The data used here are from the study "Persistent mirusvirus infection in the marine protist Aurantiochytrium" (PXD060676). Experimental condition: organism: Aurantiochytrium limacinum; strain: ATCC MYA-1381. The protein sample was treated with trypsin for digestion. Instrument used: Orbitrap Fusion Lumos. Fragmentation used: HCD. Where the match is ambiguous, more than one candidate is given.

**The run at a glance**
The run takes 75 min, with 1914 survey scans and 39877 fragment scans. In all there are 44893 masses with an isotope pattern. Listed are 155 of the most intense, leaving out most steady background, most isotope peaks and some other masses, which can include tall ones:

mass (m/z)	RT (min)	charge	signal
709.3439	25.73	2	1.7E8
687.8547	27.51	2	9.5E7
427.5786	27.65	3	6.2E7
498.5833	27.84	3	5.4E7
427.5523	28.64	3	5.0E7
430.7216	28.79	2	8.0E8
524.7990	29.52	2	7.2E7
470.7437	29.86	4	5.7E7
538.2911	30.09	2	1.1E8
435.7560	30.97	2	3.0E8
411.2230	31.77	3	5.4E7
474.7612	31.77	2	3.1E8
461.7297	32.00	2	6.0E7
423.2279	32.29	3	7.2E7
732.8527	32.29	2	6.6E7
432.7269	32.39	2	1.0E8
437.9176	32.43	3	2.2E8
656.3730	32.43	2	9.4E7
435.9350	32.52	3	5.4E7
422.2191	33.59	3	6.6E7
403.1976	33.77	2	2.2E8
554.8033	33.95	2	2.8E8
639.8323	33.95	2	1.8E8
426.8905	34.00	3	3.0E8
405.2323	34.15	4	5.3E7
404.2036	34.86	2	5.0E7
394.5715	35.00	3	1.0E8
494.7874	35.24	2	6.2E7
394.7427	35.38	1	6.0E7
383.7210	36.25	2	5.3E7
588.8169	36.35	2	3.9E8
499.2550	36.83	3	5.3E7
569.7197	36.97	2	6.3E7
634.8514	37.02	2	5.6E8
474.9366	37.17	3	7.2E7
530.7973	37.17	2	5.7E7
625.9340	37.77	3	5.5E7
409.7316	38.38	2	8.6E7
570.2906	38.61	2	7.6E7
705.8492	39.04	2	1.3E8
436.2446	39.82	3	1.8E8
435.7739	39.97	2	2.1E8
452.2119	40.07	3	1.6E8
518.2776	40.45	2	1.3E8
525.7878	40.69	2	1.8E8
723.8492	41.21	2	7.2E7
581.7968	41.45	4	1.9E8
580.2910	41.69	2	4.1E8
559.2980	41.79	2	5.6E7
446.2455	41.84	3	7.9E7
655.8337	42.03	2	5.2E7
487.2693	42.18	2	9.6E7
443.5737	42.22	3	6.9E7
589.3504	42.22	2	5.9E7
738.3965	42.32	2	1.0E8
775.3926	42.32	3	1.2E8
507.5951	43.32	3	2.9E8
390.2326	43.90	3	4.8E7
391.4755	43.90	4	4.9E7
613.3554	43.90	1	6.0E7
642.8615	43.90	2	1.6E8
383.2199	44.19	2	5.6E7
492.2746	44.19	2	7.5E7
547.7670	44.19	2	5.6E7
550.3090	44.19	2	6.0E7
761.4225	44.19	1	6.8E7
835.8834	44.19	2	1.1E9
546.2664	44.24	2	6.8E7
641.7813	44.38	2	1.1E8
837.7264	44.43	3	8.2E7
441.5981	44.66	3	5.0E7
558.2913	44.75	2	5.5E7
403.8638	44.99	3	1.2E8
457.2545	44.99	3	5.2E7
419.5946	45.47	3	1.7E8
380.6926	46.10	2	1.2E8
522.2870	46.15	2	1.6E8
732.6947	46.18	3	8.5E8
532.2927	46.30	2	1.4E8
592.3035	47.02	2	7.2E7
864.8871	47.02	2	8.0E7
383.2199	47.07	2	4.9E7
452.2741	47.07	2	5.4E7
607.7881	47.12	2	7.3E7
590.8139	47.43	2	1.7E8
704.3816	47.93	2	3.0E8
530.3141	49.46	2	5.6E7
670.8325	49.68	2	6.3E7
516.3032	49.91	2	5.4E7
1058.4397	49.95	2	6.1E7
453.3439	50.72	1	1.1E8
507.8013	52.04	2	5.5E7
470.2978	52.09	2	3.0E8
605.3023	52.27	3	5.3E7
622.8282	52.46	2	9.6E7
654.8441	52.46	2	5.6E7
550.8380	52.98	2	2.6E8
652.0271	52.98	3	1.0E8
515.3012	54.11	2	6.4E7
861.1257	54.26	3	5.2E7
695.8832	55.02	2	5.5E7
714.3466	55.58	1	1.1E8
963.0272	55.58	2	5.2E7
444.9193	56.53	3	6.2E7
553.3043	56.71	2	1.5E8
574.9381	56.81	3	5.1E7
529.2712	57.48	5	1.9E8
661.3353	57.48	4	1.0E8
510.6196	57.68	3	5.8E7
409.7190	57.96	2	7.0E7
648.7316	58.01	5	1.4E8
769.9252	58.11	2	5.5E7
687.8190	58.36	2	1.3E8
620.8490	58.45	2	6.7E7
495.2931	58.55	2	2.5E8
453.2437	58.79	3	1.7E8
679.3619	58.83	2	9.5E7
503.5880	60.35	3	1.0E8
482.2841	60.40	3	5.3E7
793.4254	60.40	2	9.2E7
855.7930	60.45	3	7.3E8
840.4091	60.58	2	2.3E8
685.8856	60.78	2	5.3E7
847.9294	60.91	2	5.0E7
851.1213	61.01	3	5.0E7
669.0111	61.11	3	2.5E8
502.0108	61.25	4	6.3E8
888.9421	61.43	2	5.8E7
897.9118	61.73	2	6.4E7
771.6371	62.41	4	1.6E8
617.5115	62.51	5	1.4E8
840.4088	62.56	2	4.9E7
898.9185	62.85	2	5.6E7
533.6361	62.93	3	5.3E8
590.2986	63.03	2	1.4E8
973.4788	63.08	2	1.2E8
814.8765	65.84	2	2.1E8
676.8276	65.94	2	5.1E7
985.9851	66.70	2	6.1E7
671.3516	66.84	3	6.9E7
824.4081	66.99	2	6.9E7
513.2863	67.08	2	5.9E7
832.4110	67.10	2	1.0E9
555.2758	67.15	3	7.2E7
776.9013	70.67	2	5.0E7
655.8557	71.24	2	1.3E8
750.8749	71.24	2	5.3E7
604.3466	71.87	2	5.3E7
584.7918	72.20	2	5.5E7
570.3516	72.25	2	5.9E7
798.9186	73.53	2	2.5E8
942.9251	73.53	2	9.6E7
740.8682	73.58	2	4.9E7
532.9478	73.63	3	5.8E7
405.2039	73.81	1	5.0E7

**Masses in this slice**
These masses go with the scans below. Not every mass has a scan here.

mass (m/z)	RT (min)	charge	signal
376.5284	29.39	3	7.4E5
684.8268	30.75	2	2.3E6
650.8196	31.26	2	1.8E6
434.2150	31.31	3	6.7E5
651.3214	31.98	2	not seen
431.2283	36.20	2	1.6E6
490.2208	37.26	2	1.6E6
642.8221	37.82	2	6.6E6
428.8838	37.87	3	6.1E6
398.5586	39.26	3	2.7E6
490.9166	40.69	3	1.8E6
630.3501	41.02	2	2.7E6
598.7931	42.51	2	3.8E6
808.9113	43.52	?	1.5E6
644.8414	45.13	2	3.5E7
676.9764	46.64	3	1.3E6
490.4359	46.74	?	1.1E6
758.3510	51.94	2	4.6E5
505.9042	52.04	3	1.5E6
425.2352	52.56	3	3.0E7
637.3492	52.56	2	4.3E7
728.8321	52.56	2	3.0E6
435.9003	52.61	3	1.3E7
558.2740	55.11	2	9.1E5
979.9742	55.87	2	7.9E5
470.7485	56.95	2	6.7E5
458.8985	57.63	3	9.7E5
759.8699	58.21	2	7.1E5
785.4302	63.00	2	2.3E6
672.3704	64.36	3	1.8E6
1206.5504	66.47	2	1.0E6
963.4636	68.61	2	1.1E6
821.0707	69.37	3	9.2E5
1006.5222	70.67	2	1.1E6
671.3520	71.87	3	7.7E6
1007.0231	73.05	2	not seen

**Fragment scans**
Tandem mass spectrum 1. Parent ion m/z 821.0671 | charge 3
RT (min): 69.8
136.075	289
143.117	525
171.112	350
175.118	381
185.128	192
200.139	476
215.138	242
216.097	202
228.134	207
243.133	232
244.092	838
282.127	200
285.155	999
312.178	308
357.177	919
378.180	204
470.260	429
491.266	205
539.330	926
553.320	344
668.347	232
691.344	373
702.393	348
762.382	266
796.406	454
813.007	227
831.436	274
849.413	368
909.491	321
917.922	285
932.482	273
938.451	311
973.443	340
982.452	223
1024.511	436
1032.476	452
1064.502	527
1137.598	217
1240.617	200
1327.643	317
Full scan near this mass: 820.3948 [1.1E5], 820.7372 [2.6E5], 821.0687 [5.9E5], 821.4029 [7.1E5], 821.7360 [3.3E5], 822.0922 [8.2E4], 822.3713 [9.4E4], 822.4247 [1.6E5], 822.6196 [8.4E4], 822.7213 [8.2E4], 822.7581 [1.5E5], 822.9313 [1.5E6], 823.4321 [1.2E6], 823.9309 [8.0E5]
Peak assignments: 378.18 y3, 491.27 y4, 691.34 y6, 762.38 y7, 849.41 y8, 1064.50 y10, 244.09 b2, 357.18 b3, 470.26 b4, 216.10 a2
Candidates:
1. DQLILEGNDIDAVSQSAAEIQCK isolated at M+1 [uncertain, 50%]
2. DQLILEGN(deam)DIDAVSQSAAEIQCK [uncertain, 40%]
Either deamidation, or the instrument picked a heavier isotope.

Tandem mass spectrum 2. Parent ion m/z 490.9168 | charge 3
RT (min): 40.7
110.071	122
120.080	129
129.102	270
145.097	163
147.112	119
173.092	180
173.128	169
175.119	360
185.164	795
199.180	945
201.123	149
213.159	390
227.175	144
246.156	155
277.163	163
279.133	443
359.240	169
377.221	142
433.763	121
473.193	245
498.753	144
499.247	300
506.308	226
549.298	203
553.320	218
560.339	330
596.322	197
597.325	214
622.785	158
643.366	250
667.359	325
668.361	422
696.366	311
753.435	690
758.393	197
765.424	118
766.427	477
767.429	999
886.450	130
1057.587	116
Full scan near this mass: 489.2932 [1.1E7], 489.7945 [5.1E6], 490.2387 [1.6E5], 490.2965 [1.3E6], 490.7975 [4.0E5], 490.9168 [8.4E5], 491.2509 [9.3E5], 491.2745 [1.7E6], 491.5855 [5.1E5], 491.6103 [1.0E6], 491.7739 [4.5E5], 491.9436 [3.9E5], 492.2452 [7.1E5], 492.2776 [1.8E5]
Peak assignments: 175.12 y1, 246.16 y2, 359.24 y3, 506.31 y4, 643.37 y5, 758.39 y6, 886.45 y7, 622.79 y10^2+, 227.18 b2, 498.75 y8-H2O^2+, 499.25 y8-NH3^2+, 199.18 a2, 110.07 immonium H, 120.08 immonium F
Candidates:
1. LIDDQQDHFIAR [secure, 99%]

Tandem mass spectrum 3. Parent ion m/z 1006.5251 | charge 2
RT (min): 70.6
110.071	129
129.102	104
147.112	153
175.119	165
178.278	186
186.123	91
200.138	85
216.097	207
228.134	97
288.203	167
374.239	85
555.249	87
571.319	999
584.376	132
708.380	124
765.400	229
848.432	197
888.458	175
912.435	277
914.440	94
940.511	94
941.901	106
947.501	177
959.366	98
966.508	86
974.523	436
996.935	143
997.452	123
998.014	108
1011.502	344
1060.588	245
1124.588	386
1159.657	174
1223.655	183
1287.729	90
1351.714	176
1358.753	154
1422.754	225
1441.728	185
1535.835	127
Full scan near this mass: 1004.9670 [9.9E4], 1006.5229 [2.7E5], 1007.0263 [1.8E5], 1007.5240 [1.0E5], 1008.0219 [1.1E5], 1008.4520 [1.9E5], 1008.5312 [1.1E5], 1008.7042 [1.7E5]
Peak assignments: 175.12 y1, 288.20 y2, 571.32 y5, 708.38 y6, 765.40 y7, 912.44 y8, 1011.50 y9, 1124.59 y10, 1223.66 y11, 1351.71 y12, 1422.75 y13, 1535.84 y14, 888.46 b9, 1441.73 b14, 848.43 y8-CH4SO, 947.50 y9-CH4SO, 1060.59 y10-CH4SO, 1159.66 y11-CH4SO, 1358.75 y13-CH4SO, 974.52 prec-CH4SO^2+, 998.01 prec-NH3^2+, 200.14 int QV-CO, 228.13 int QV, 110.07 immonium H
Candidates:
1. GANSFLAQVIVM(ox)GHPGEIR [secure, 99%]

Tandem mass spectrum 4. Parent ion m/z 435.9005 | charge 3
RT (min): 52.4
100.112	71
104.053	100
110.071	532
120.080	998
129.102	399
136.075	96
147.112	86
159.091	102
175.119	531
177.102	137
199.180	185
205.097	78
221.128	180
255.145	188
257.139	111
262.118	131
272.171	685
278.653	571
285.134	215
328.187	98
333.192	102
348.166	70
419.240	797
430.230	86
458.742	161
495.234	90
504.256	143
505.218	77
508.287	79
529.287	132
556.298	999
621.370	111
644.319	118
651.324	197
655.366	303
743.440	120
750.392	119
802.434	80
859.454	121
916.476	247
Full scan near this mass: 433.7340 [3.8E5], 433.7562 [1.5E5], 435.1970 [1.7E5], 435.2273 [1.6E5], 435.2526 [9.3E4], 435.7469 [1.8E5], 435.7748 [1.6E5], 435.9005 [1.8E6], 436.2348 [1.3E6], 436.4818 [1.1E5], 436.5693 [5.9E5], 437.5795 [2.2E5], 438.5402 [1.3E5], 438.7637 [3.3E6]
Peak assignments: 175.12 y1, 272.17 y2, 419.24 y3, 556.30 y4, 278.65 y4^2+, 655.37 y5, 328.19 y5^2+, 802.43 y6, 859.45 y7, 430.23 y7^2+, 916.48 y8, 458.74 y8^2+, 504.26 b6, 651.32 b7, 750.39 b8, 255.15 y2-NH3, 177.10 int GF-CO, 205.10 int GF, 257.14 int HF-CO, 262.12 int GGF, 285.13 int HF, 110.07 immonium H, 120.08 immonium F
Candidates:
1. KGGFGGFVHFPR [secure, 99%]

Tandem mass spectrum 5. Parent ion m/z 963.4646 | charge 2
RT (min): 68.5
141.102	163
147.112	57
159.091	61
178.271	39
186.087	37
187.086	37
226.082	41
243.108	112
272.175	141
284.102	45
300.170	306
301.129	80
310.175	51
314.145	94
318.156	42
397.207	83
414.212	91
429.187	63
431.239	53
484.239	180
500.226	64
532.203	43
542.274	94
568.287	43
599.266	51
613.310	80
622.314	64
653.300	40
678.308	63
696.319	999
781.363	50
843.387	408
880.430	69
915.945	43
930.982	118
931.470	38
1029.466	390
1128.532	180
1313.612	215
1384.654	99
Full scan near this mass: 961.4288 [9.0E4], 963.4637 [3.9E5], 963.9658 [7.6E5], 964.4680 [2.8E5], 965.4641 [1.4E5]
Peak assignments: 147.11 y1, 310.18 y2, 397.21 y3, 484.24 y4, 599.27 y5, 696.32 y6, 843.39 y7, 1029.47 y8, 1128.53 y9, 1313.61 y11, 1384.65 y12, 300.17 b2, 414.21 b3, 542.27 b4, 613.31 b5, 678.31 y6-H2O, 653.30 b6-NH3, 781.36 b7-NH3, 880.43 b8-NH3, 272.18 a2, 186.09 int GQ, 243.11 int NQ, 301.13 int WN, 314.15 int NQA, 429.19 int WNQ, 500.23 int WNQA, 159.09 immonium W
Candidates:
1. IWNQAGQVWFPDSSYK [secure, 99%]

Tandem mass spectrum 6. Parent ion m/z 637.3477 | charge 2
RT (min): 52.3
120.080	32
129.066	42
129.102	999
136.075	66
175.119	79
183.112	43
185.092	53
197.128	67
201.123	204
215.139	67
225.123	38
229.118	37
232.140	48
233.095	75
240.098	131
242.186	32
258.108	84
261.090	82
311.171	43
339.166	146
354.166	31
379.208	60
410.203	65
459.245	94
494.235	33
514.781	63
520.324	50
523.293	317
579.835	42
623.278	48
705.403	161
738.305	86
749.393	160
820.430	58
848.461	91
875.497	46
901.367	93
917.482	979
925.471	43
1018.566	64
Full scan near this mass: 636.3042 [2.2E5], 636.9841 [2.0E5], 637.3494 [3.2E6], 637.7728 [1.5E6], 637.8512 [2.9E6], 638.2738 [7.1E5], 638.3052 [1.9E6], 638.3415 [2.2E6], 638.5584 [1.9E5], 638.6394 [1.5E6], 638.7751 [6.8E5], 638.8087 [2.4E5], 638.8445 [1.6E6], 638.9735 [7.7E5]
Peak assignments: 175.12 y1, 232.14 y2, 705.40 y6, 820.43 y7, 917.48 y8, 459.25 y8^2+, 523.29 y9^2+, 579.84 y10^2+, 229.12 b2, 514.78 y9-NH3^2+, 925.47 b8-H2O, 201.12 a2, 242.19 int IK, 120.08 immonium F
Candidates:
1. DIKPDNFLVGR [secure, 99%]

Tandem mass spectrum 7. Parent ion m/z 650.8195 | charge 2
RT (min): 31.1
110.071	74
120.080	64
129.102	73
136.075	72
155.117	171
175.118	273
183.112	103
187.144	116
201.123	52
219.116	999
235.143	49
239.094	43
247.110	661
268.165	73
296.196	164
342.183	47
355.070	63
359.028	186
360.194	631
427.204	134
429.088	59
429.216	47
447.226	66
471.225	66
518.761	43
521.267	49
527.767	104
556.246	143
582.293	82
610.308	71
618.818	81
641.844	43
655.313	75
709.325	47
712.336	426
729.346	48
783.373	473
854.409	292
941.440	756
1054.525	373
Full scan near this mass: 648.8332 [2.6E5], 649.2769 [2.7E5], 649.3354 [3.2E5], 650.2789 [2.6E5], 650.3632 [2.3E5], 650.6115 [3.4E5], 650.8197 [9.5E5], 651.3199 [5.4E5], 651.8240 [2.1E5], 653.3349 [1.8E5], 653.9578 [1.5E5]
Peak assignments: 175.12 y1, 427.20 y3, 556.25 y4, 655.31 y5, 712.34 y6, 783.37 y7, 854.41 y8, 941.44 y9, 471.23 y9^2+, 1054.53 y10, 527.77 y10^2+, 247.11 b2, 360.19 b3, 447.23 b4, 518.76 y10-H2O^2+, 183.11 b2-CH4SO, 296.20 b3-CH4SO, 342.18 b3-H2O, 429.22 b4-H2O, 219.12 a2, 618.82 prec-CH4SO^2+, 201.12 int LS, 110.07 immonium H
Candidates:
1. M(ox)VLSAAGVEHDR [secure, 99%]

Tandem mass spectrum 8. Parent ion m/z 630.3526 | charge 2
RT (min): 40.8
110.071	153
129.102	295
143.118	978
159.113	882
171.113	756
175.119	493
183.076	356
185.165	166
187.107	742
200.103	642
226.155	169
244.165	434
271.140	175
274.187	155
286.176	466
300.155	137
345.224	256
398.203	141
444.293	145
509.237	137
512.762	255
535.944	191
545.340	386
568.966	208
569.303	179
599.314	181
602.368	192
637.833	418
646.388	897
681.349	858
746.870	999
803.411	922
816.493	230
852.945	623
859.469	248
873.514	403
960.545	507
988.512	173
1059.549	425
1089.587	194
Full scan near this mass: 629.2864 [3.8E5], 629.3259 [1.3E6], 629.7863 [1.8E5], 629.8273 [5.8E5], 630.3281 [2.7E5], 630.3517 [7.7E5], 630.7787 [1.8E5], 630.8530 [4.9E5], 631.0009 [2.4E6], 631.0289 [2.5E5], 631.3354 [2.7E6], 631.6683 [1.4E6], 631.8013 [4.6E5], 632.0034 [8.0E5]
Peak assignments: 175.12 y1, 274.19 y2, 345.22 y3, 444.29 y4, 545.34 y5, 646.39 y6, 816.49 y8, 873.51 y9, 960.55 y10, 1089.59 y11, 171.11 b2, 300.16 b3, 143.12 a2
Candidates:
1. AVESGGLTTVAVR [secure, 99%]

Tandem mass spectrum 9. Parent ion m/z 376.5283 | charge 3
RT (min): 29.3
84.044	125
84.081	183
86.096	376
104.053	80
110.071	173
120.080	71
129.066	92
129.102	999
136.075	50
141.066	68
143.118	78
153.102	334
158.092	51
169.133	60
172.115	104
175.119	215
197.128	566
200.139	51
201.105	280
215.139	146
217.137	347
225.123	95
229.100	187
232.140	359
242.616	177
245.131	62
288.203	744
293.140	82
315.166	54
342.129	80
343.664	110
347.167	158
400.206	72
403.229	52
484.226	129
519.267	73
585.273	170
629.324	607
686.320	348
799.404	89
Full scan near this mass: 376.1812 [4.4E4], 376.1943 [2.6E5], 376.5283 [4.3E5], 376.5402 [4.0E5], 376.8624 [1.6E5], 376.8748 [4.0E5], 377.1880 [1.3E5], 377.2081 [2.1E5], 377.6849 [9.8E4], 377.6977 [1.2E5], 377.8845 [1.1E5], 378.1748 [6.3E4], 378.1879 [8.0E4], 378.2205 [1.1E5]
Peak assignments: 175.12 y1, 232.14 y2, 347.17 y3, 484.23 y4, 242.62 y4^2+, 585.27 y5, 293.14 y5^2+, 686.32 y6, 343.66 y6^2+, 799.40 y7, 400.21 y7^2+, 197.13 b2, 158.09 y1-NH3, 169.13 a2, 86.10 immonium L/I, 104.05 immonium M, 110.07 immonium H
Candidates:
1. VPMITTHDGR isolated at M+1 [secure, 99%]

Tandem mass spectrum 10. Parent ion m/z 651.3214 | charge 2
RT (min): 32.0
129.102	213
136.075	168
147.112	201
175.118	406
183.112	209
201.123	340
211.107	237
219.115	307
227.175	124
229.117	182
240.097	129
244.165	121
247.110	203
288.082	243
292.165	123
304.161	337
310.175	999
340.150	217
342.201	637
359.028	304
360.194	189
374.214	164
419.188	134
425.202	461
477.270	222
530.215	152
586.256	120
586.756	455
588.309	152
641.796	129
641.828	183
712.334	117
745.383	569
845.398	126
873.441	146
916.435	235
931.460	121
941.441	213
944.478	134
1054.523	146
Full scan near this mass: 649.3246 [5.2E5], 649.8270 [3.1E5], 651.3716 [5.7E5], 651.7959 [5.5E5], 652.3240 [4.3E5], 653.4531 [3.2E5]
Peak assignments: 175.12 y1, 712.33 y6, 941.44 y9, 1054.52 y10, 247.11 b2, 360.19 b3, 745.38 b8, 183.11 b2-CH4SO, 219.12 a2
Candidates:
1. M(ox)VLSAAGVEHDR isolated at M+1 [favoured, 70%]

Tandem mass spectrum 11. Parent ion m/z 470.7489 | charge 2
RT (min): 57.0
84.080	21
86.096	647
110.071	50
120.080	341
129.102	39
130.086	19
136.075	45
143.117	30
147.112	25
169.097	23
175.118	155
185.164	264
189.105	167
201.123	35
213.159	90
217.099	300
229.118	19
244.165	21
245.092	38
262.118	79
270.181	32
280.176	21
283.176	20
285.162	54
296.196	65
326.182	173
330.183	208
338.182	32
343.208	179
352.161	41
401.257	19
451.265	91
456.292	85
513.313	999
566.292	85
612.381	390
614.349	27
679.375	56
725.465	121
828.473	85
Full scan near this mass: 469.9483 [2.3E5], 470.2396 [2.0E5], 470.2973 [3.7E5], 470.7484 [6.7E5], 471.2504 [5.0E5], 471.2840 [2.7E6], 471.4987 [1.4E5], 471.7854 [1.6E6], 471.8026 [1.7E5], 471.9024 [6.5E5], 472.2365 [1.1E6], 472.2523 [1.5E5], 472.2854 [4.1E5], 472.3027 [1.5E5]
Peak assignments: 175.12 y1, 338.18 y2, 451.27 y3, 566.29 y4, 679.38 y5, 262.12 b2, 245.09 b2-NH3, 86.10 immonium L/I, 120.08 immonium F, 136.08 immonium Y
Candidates:
1. FNIDLYR [probable, 85%]

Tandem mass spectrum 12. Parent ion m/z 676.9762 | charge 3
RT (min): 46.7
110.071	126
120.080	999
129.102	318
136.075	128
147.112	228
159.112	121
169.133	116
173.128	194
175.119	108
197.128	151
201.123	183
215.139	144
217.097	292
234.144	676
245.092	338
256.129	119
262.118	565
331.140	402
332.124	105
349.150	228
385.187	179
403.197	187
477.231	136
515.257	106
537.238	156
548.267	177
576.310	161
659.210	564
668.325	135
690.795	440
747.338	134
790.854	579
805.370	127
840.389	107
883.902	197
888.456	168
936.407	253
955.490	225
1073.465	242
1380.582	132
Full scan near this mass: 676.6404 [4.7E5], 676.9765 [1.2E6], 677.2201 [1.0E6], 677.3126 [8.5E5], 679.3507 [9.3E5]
Peak assignments: 147.11 y1, 234.14 y2, 477.23 y5, 548.27 y6, 805.37 y8, 936.41 y9, 1073.47 y10, 537.24 y10^2+, 1380.58 y13, 690.80 y13^2+, 747.34 y14^2+, 790.85 y15^2+, 883.90 y17^2+, 262.12 b2, 349.15 b3, 129.10 y1-H2O, 245.09 b2-NH3, 331.14 b3-H2O, 332.12 b3-NH3, 173.13 int SI-CO, 201.12 int SI, 110.07 immonium H, 120.08 immonium F, 136.08 immonium Y
Candidates:
1. FNSVSISGYHMQEAGADSK isolated at M+1 [secure, 99%]

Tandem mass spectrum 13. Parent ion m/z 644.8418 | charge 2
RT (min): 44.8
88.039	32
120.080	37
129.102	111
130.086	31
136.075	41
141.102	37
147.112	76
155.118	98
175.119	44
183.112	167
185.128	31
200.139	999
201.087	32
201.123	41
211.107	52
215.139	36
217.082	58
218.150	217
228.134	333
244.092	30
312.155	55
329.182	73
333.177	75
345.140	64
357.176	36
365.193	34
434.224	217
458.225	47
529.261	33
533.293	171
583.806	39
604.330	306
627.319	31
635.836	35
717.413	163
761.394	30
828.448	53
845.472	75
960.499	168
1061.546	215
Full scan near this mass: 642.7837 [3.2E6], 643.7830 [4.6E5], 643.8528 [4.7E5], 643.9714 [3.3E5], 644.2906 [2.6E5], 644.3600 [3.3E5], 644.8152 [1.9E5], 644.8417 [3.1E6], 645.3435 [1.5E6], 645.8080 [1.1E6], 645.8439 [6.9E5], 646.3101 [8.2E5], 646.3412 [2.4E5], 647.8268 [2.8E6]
Peak assignments: nothing assigned
Candidates: none found

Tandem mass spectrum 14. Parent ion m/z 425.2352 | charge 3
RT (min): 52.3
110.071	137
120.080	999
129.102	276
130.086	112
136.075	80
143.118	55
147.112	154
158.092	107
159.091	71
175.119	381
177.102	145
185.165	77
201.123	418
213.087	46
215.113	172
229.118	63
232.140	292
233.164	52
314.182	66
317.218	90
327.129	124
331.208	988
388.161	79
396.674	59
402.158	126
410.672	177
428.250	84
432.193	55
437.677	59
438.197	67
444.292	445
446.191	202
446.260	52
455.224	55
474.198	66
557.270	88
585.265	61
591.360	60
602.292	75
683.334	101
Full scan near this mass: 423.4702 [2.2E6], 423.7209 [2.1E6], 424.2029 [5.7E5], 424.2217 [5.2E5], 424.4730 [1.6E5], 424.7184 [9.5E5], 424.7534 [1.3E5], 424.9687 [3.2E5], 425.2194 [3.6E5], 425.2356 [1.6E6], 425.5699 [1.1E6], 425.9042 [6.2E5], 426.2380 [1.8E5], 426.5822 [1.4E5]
The same neutral mass as scan 6, in a different charge state and at about the same time. Recurring here: scan 6's b2, y1 and y2.
Peak assignments: 175.12 y1, 232.14 y2, 331.21 y3, 444.29 y4, 591.36 y5, 229.12 b2, 683.33 b6, 158.09 y1-NH3, 215.11 y2-NH3, 314.18 y3-NH3, 201.12 a2, 213.09 int PD, 327.13 int PDN, 455.22 int KPDN, 474.20 int PDNF, 120.08 immonium F
Candidates:
1. DIKPDNFLVGR [secure, 99%]

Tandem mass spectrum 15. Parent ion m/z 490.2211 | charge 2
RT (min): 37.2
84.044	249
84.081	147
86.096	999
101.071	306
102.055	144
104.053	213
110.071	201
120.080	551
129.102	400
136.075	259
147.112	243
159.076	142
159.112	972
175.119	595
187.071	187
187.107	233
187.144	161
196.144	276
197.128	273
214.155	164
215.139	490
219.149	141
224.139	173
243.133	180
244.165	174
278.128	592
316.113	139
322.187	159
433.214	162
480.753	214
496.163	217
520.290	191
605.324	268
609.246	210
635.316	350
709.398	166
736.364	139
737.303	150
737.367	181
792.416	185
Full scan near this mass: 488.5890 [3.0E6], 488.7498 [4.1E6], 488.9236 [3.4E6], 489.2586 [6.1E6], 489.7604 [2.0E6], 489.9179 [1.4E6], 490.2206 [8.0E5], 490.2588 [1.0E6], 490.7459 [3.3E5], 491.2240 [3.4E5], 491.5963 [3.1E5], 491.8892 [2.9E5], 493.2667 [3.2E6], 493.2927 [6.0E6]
Peak assignments: 175.12 y1, 278.13 y2, 496.16 y4, 609.25 y5, 737.30 y6, 243.13 b2, 215.14 a2, 84.04 immonium E-H2O, 86.10 immonium L/I, 101.07 immonium Q, 102.06 immonium E
Candidates:
1. LEQLCDCR [secure, 99%]

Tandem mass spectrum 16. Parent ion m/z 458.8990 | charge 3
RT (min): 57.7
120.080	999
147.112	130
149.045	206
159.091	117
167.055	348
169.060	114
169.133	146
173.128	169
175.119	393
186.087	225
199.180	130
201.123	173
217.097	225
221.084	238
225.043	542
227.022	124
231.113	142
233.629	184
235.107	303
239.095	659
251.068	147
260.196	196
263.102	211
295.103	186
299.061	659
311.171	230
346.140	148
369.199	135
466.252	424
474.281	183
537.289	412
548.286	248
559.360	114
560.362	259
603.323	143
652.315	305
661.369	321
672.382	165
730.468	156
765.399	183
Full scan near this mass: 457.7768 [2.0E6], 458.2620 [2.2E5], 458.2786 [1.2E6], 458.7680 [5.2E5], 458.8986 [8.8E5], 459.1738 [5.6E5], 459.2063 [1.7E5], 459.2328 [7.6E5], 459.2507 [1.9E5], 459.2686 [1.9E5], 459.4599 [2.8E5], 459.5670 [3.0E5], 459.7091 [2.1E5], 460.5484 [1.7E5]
Peak assignments: 175.12 y1, 369.20 y3, 466.25 y4, 233.63 y4^2+, 537.29 y5, 652.32 y6, 765.40 y7, 263.10 b2, 548.29 y10-NH3^2+, 235.11 a2, 120.08 immonium F
Candidates:
1. FDFTVIDAPGHR [secure, 99%]

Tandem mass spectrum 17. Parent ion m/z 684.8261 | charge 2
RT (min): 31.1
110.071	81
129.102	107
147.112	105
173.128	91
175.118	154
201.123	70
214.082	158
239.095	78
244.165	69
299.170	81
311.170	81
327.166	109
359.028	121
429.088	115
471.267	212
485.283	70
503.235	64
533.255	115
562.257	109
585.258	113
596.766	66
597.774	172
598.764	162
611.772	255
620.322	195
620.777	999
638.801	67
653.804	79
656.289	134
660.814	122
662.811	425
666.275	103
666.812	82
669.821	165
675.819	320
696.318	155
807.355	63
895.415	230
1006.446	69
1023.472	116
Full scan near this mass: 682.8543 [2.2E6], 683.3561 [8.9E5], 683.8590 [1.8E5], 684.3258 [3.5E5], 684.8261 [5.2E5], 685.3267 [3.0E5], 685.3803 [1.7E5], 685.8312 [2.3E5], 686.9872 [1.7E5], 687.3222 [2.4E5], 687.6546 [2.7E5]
Peak assignments: 147.11 y1, 533.26 y4, 696.32 y5, 895.42 y7, 1023.47 y8, 129.10 y1-H2O, 807.36 y6-NH3, 1006.45 y8-NH3, 503.24 y8-H2O^2+, 214.08 b3-H2O, 327.17 b4-H2O
Candidates:
1. GSSLQAQYEQEK isolated at M+1 [probable, 90%]

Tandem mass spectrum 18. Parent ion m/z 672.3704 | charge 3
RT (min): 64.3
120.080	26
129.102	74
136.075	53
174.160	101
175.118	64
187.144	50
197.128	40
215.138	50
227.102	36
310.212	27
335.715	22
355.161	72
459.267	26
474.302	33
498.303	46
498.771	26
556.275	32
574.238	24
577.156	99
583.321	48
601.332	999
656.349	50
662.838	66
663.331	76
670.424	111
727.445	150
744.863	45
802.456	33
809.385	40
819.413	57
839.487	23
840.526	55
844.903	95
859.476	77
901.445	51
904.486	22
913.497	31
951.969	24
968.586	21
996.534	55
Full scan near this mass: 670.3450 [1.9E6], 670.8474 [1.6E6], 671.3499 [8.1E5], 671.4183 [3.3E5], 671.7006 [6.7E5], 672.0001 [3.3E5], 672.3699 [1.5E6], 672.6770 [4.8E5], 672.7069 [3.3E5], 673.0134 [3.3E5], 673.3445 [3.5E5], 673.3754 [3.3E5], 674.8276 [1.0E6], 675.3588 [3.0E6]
Peak assignments: 175.12 y1, 474.30 y4, 670.42 y6, 335.72 y6^2+, 727.45 y7, 840.53 y8, 656.35 b5, 819.41 b6, 120.08 b2-H2O^2+, 136.08 immonium Y
Candidates:
1. KQWNVYPEELGPVVLSR isolated at M+1 [probable, 90%]

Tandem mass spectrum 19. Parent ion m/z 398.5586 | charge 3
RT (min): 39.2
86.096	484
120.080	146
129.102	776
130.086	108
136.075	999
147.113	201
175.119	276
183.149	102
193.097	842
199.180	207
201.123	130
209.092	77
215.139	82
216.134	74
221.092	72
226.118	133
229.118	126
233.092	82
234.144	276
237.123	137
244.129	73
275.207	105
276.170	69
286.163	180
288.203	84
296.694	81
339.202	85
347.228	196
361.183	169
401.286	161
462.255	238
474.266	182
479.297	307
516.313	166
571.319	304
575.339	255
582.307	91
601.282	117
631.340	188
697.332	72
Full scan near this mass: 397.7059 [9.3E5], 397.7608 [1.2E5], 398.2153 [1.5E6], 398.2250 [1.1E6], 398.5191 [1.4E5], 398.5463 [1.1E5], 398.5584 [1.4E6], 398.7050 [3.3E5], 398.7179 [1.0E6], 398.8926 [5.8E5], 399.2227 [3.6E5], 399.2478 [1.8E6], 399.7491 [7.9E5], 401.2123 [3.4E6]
Peak assignments: 147.11 y1, 275.21 y2, 479.30 y4, 296.69 y5^2+, 244.13 b2, 601.28 b5, 129.10 y1-H2O, 130.09 y1-NH3, 226.12 b2-H2O, 339.20 b3-H2O, 216.13 a2, 86.10 immonium L/I, 120.08 immonium F
Candidates:
1. DKLEDLGFKK isolated at M+1 [secure, 99%]

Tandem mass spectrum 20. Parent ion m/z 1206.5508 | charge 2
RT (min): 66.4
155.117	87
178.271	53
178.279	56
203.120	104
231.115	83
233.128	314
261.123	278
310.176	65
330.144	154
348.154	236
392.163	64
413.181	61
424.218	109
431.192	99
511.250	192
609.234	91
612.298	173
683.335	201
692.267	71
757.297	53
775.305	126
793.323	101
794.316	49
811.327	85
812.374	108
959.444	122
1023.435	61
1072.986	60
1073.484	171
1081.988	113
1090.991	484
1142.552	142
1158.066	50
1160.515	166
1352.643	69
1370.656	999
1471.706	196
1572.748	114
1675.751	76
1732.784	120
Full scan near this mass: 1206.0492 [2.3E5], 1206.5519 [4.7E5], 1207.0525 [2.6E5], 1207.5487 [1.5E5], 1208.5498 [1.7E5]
Peak assignments: 310.18 y2, 424.22 y3, 511.25 y4, 612.30 y5, 683.34 y6, 812.37 y7, 959.44 y8, 1073.48 y9, 1160.52 y10, 1370.66 y12, 1471.71 y13, 1572.75 y14, 1675.75 y15, 1732.78 y16, 1090.99 y20^2+, 231.12 b2, 1352.64 y12-H2O, 1081.99 y20-H2O^2+, 203.12 a2, 233.13 int PY-CO, 261.12 int PY, 330.14 int PYS-H2O, 348.15 int PYS, 392.16 int MPY, 609.23 int PYSTGC
Candidates:
1. VMPYSTGCTTPLSNFEATSNYK isolated at M+1 [secure, 99%]

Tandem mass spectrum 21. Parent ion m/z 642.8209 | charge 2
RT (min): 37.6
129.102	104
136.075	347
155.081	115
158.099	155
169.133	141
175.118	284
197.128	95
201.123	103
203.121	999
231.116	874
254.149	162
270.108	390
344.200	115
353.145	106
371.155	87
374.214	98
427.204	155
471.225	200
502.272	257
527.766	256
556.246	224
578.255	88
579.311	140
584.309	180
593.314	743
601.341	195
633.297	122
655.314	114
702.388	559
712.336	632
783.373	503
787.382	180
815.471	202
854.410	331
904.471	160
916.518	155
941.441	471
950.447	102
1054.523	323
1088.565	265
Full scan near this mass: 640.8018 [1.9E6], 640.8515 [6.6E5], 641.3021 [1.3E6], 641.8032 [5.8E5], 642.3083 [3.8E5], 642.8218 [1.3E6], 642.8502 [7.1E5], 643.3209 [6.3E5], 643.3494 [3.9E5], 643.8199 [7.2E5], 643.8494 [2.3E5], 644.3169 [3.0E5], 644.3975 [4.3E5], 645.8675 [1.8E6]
Against scan 7, the neutral mass is about 16.00 Da lighter. The peaks in common include that scan's y5, y6, y7, y8, y9, y9^2+, y10 and y10^2+. Moved by the same mass: scan 7's b2 to 231.12, b3 to 344.20.
Peak assignments: 175.12 y1, 427.20 y3, 556.25 y4, 655.31 y5, 712.34 y6, 783.37 y7, 854.41 y8, 941.44 y9, 471.23 y9^2+, 1054.52 y10, 527.77 y10^2+, 231.12 b2, 344.20 b3, 502.27 b5, 203.12 a2, 201.12 int LS
Candidates:
1. MVLSAAGVEHDR [secure, 99%]

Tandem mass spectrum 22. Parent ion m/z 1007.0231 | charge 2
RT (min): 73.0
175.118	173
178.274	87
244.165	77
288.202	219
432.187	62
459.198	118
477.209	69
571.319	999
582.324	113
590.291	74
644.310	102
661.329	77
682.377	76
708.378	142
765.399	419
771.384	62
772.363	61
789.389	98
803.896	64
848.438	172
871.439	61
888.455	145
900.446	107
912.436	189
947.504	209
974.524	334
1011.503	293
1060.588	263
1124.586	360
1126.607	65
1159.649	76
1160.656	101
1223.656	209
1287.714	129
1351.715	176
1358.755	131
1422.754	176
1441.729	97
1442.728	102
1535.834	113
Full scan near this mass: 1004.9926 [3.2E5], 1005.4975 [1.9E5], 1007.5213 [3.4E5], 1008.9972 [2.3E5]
Peak assignments: 175.12 y1, 288.20 y2, 571.32 y5, 708.38 y6, 765.40 y7, 912.44 y8, 1011.50 y9, 1124.59 y10, 1223.66 y11, 1351.72 y12, 1422.75 y13, 1535.83 y14, 477.21 b5, 590.29 b6, 661.33 b7, 789.39 b8, 888.46 b9, 1441.73 b14, 848.44 y8-CH4SO, 947.50 y9-CH4SO, 1060.59 y10-CH4SO, 1159.65 y11-CH4SO, 1287.71 y12-CH4SO, 1358.76 y13-CH4SO, 459.20 b5-H2O, 771.38 b8-H2O, 772.36 b8-NH3, 974.52 prec-CH4SO^2+, 1160.66 y11-CH4SO isotope, 1442.73 b14 isotope
Candidates:
1. GANSFLAQVIVM(ox)GHPGEIR isolated at M+1 [secure, 99%]

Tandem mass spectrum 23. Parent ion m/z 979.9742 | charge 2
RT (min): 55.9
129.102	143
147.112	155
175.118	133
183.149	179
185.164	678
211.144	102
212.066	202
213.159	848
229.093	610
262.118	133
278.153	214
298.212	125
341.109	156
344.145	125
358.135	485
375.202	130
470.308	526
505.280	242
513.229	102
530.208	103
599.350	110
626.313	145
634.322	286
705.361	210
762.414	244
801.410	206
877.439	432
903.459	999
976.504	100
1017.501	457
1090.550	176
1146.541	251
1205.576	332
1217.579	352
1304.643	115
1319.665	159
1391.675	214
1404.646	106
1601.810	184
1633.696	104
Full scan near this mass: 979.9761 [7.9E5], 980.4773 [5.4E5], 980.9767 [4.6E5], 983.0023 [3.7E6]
Peak assignments: nothing assigned
Candidates: no peptide assigned

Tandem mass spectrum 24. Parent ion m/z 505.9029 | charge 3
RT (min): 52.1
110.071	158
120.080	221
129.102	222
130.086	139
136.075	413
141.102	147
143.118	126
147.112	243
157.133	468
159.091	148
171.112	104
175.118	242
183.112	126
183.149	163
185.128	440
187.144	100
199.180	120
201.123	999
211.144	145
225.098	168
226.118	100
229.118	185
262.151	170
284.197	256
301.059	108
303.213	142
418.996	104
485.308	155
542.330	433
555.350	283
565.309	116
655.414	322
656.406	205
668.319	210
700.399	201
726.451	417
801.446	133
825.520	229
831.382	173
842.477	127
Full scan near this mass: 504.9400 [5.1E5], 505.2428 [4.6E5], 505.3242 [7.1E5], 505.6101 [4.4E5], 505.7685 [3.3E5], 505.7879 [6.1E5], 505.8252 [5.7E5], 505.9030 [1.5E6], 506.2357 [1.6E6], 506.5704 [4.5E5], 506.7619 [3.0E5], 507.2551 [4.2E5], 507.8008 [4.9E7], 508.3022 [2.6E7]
Peak assignments: 147.11 y1, 303.21 y2, 565.31 y4, 668.32 y5, 831.38 y6, 229.12 b2, 129.10 y1-H2O, 130.09 y1-NH3, 201.12 a2, 120.08 immonium F, 136.08 immonium Y
Candidates:
1. DLINNDYCFDRK [secure, 99%]

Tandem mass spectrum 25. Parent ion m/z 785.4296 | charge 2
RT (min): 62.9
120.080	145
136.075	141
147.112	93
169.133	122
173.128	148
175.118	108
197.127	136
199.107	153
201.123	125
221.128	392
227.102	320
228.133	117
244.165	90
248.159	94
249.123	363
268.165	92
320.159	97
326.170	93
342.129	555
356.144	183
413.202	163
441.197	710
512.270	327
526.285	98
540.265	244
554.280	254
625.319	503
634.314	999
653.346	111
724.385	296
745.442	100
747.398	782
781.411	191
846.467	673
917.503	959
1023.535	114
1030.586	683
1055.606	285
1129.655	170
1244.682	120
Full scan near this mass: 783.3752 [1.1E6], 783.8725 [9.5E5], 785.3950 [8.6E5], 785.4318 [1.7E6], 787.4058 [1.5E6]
Peak assignments: 147.11 y1, 745.44 y7, 1055.61 y10, 268.17 b3-H2O
Candidates:
1. ATLN(deam)NPNVDVASLIK [outside chance, 30%]
2. ATLNN(deam)PNVDVASLIK [outside chance, 20%]
3. PELEALSDSQVLIR [outside chance, 15%]

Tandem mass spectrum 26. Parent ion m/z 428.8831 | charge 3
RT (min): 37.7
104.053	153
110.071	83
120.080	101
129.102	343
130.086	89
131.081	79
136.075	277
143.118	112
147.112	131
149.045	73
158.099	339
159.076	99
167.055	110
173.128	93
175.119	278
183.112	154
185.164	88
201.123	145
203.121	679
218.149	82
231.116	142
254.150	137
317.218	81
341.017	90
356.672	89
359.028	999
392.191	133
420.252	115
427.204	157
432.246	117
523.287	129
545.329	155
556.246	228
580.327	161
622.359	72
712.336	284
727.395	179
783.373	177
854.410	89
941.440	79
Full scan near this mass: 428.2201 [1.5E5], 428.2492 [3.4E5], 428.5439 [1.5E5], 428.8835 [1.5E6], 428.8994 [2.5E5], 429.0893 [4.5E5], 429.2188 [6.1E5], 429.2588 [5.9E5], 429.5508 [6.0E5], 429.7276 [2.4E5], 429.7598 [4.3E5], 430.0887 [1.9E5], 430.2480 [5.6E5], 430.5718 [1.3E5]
Same neutral mass as scan 21, in a different charge state and at about the same time. Recurring here: scan 21's b2, y1, y3, y4, y6, y7, y8 and y9.
Peak assignments: 175.12 y1, 427.20 y3, 556.25 y4, 712.34 y6, 356.67 y6^2+, 783.37 y7, 392.19 y7^2+, 854.41 y8, 941.44 y9, 231.12 b2, 203.12 a2, 104.05 immonium M, 110.07 immonium H
Candidates:
1. MVLSAAGVEHDR [secure, 99%]

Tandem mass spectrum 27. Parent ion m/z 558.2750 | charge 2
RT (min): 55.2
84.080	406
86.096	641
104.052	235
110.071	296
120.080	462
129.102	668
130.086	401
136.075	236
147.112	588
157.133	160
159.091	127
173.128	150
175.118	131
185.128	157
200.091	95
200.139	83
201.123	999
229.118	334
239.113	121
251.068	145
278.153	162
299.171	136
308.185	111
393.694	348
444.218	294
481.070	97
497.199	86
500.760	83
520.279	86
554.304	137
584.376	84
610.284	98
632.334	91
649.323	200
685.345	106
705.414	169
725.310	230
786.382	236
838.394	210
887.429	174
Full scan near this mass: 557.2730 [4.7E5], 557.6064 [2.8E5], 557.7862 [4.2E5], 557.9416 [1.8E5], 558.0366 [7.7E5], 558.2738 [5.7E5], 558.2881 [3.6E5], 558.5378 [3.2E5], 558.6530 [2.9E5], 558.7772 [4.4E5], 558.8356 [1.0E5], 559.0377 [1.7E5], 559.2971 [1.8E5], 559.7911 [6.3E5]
Peak assignments: 147.11 y1, 278.15 y2, 520.28 y4, 649.32 y5, 786.38 y6, 393.69 y6^2+, 887.43 y7, 444.22 y7^2+, 500.76 y8^2+, 229.12 b2, 725.31 b6, 838.39 b7, 129.10 y1-H2O, 130.09 y1-NH3, 201.12 a2, 239.11 int TH, 497.20 int THEE, 84.08 immonium K-NH3, 86.10 immonium L/I, 104.05 immonium M, 110.07 immonium H
Candidates:
1. DLTHEELMK [secure, 99%]

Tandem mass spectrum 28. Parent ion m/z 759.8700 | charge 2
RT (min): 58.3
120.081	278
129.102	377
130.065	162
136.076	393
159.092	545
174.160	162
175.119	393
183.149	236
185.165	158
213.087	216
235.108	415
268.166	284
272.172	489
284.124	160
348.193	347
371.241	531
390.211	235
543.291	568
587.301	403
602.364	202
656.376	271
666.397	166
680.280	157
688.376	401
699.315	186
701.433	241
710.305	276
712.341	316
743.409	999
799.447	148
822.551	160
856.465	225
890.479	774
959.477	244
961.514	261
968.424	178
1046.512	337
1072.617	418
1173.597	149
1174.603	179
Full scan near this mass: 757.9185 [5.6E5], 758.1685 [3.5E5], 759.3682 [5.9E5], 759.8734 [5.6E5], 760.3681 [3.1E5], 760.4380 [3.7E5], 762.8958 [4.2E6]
Peak assignments: 175.12 y1, 272.17 y2, 371.24 y3, 543.29 y5, 656.38 y6, 743.41 y7, 890.48 y8, 961.51 y9, 1173.60 y11, 587.30 y11^2+, 213.09 int PD, 235.11 int FS, 284.12 int PDA, 348.19 int FSL, 120.08 immonium F, 1174.60 y11 isotope
Candidates:
1. ADTGPDAFSLGDVPR isolated at M+1 [secure, 99%]

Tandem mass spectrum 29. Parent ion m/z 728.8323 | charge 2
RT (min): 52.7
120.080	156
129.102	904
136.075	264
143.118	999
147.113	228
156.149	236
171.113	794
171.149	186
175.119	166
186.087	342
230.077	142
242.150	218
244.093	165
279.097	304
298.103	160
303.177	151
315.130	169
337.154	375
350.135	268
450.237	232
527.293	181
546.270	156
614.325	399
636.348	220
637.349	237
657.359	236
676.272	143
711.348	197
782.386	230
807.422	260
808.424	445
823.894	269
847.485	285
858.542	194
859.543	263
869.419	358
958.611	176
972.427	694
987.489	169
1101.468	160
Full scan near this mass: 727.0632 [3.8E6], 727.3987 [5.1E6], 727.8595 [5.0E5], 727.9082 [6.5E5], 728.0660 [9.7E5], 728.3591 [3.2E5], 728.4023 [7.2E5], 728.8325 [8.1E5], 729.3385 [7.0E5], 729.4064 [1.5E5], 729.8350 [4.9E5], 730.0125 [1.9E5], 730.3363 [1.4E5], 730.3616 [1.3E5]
Peak assignments: 147.11 y1, 337.15 y3, 450.24 y4, 711.35 y6, 782.39 y7, 869.42 y8, 972.43 y9, 1101.47 y10, 171.11 b2, 242.15 b3, 129.10 y1-H2O, 143.12 a2, 315.13 int ANE, 120.08 immonium F
Candidates:
1. AVANECSANFLSCK [secure, 99%]

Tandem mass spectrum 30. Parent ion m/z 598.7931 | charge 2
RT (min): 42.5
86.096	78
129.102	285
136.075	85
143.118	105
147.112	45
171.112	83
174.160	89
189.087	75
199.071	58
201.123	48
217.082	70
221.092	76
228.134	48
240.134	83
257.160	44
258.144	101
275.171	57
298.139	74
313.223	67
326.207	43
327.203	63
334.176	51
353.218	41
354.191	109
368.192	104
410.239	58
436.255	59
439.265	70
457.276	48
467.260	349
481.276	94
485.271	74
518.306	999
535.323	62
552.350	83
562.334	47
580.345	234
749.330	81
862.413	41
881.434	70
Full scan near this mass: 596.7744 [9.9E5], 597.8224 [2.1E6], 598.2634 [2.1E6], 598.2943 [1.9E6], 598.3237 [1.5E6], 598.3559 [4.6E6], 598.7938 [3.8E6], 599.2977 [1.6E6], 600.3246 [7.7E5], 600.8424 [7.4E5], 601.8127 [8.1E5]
Peak assignments: 147.11 y1, 275.17 y2, 749.33 y6, 862.41 y7, 221.09 b2, 334.18 b3, 129.10 y1-H2O, 257.16 y2-H2O, 258.14 y2-NH3, 86.10 immonium L/I, 136.08 immonium Y
Candidates:
1. YGLLTEDEQK isolated at M+1 [favoured, 80%]

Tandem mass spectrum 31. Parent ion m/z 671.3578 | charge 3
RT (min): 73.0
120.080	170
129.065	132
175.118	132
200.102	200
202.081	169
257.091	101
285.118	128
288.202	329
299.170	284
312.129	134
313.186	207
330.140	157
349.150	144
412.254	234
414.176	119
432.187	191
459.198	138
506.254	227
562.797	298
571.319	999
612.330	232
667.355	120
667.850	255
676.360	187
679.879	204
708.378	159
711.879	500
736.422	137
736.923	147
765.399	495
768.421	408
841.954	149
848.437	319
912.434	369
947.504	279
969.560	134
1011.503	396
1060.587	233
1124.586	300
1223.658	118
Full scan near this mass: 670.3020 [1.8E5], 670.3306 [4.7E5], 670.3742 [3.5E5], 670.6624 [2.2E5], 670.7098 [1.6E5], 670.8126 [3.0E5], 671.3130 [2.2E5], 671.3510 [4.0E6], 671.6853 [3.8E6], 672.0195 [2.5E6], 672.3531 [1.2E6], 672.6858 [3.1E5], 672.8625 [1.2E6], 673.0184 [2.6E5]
The same neutral mass as scan 3, at another charge, but 2 min later. Shared peaks include scan 3's y2, y5, y6, y7, y8, y9, y10 and y11.
Peak assignments: 175.12 y1, 288.20 y2, 571.32 y5, 708.38 y6, 765.40 y7, 912.43 y8, 1011.50 y9, 506.25 y9^2+, 1124.59 y10, 562.80 y10^2+, 1223.66 y11, 612.33 y11^2+, 676.36 y12^2+, 711.88 y13^2+, 768.42 y14^2+, 841.95 y15^2+, 129.07 b2, 330.14 b4, 848.44 y8-CH4SO, 947.50 y9-CH4SO, 1060.59 y10-CH4SO, 667.36 y12-H2O^2+, 667.85 y12-NH3^2+, 679.88 y13-CH4SO^2+, 736.42 y14-CH4SO^2+, 312.13 b4-H2O, 459.20 b5-H2O, 200.10 int AQ, 202.08 int NS, 299.17 int AQV, 313.19 int LAQ, 349.15 int NSF, 412.25 int LAQV, 120.08 immonium F, 736.92 y14-CH4SO^2+ isotope
Candidates:
1. GANSFLAQVIVM(ox)GHPGEIR [probable, 90%]

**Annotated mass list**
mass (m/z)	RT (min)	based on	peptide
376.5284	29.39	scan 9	VPMITTHDGR isolated at M+1
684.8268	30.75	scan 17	GSSLQAQYEQEK isolated at M+1
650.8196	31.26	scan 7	M(ox)VLSAAGVEHDR
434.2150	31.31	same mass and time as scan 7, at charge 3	M(ox)VLSAAGVEHDR
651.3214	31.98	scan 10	M(ox)VLSAAGVEHDR isolated at M+1 (uncertain)
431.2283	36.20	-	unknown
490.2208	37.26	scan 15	LEQLCDCR
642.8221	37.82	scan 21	MVLSAAGVEHDR
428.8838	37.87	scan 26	MVLSAAGVEHDR
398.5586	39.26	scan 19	DKLEDLGFKK isolated at M+1
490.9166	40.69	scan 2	LIDDQQDHFIAR
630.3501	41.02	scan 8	AVESGGLTTVAVR
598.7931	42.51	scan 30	YGLLTEDEQK isolated at M+1 (uncertain)
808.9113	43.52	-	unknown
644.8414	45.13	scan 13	unknown
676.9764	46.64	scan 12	FNSVSISGYHMQEAGADSK isolated at M+1
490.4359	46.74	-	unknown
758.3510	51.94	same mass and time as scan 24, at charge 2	DLINNDYCFDRK
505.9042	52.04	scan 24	DLINNDYCFDRK
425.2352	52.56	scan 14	DIKPDNFLVGR
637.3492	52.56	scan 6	DIKPDNFLVGR
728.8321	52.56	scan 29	AVANECSANFLSCK
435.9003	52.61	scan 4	KGGFGGFVHFPR
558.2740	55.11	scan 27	DLTHEELMK
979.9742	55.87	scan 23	unknown
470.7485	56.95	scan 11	FNIDLYR
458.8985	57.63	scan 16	FDFTVIDAPGHR
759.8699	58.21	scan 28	ADTGPDAFSLGDVPR isolated at M+1
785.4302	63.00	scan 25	ATLN(deam)NPNVDVASLIK (only a guess)
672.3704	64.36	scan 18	KQWNVYPEELGPVVLSR isolated at M+1
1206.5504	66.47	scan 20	VMPYSTGCTTPLSNFEATSNYK isolated at M+1
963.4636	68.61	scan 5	IWNQAGQVWFPDSSYK
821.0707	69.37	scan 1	DQLILEGNDIDAVSQSAAEIQCK isolated at M+1 (uncertain)
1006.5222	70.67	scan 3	GANSFLAQVIVM(ox)GHPGEIR
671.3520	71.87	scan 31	GANSFLAQVIVM(ox)GHPGEIR
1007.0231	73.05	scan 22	GANSFLAQVIVM(ox)GHPGEIR isolated at M+1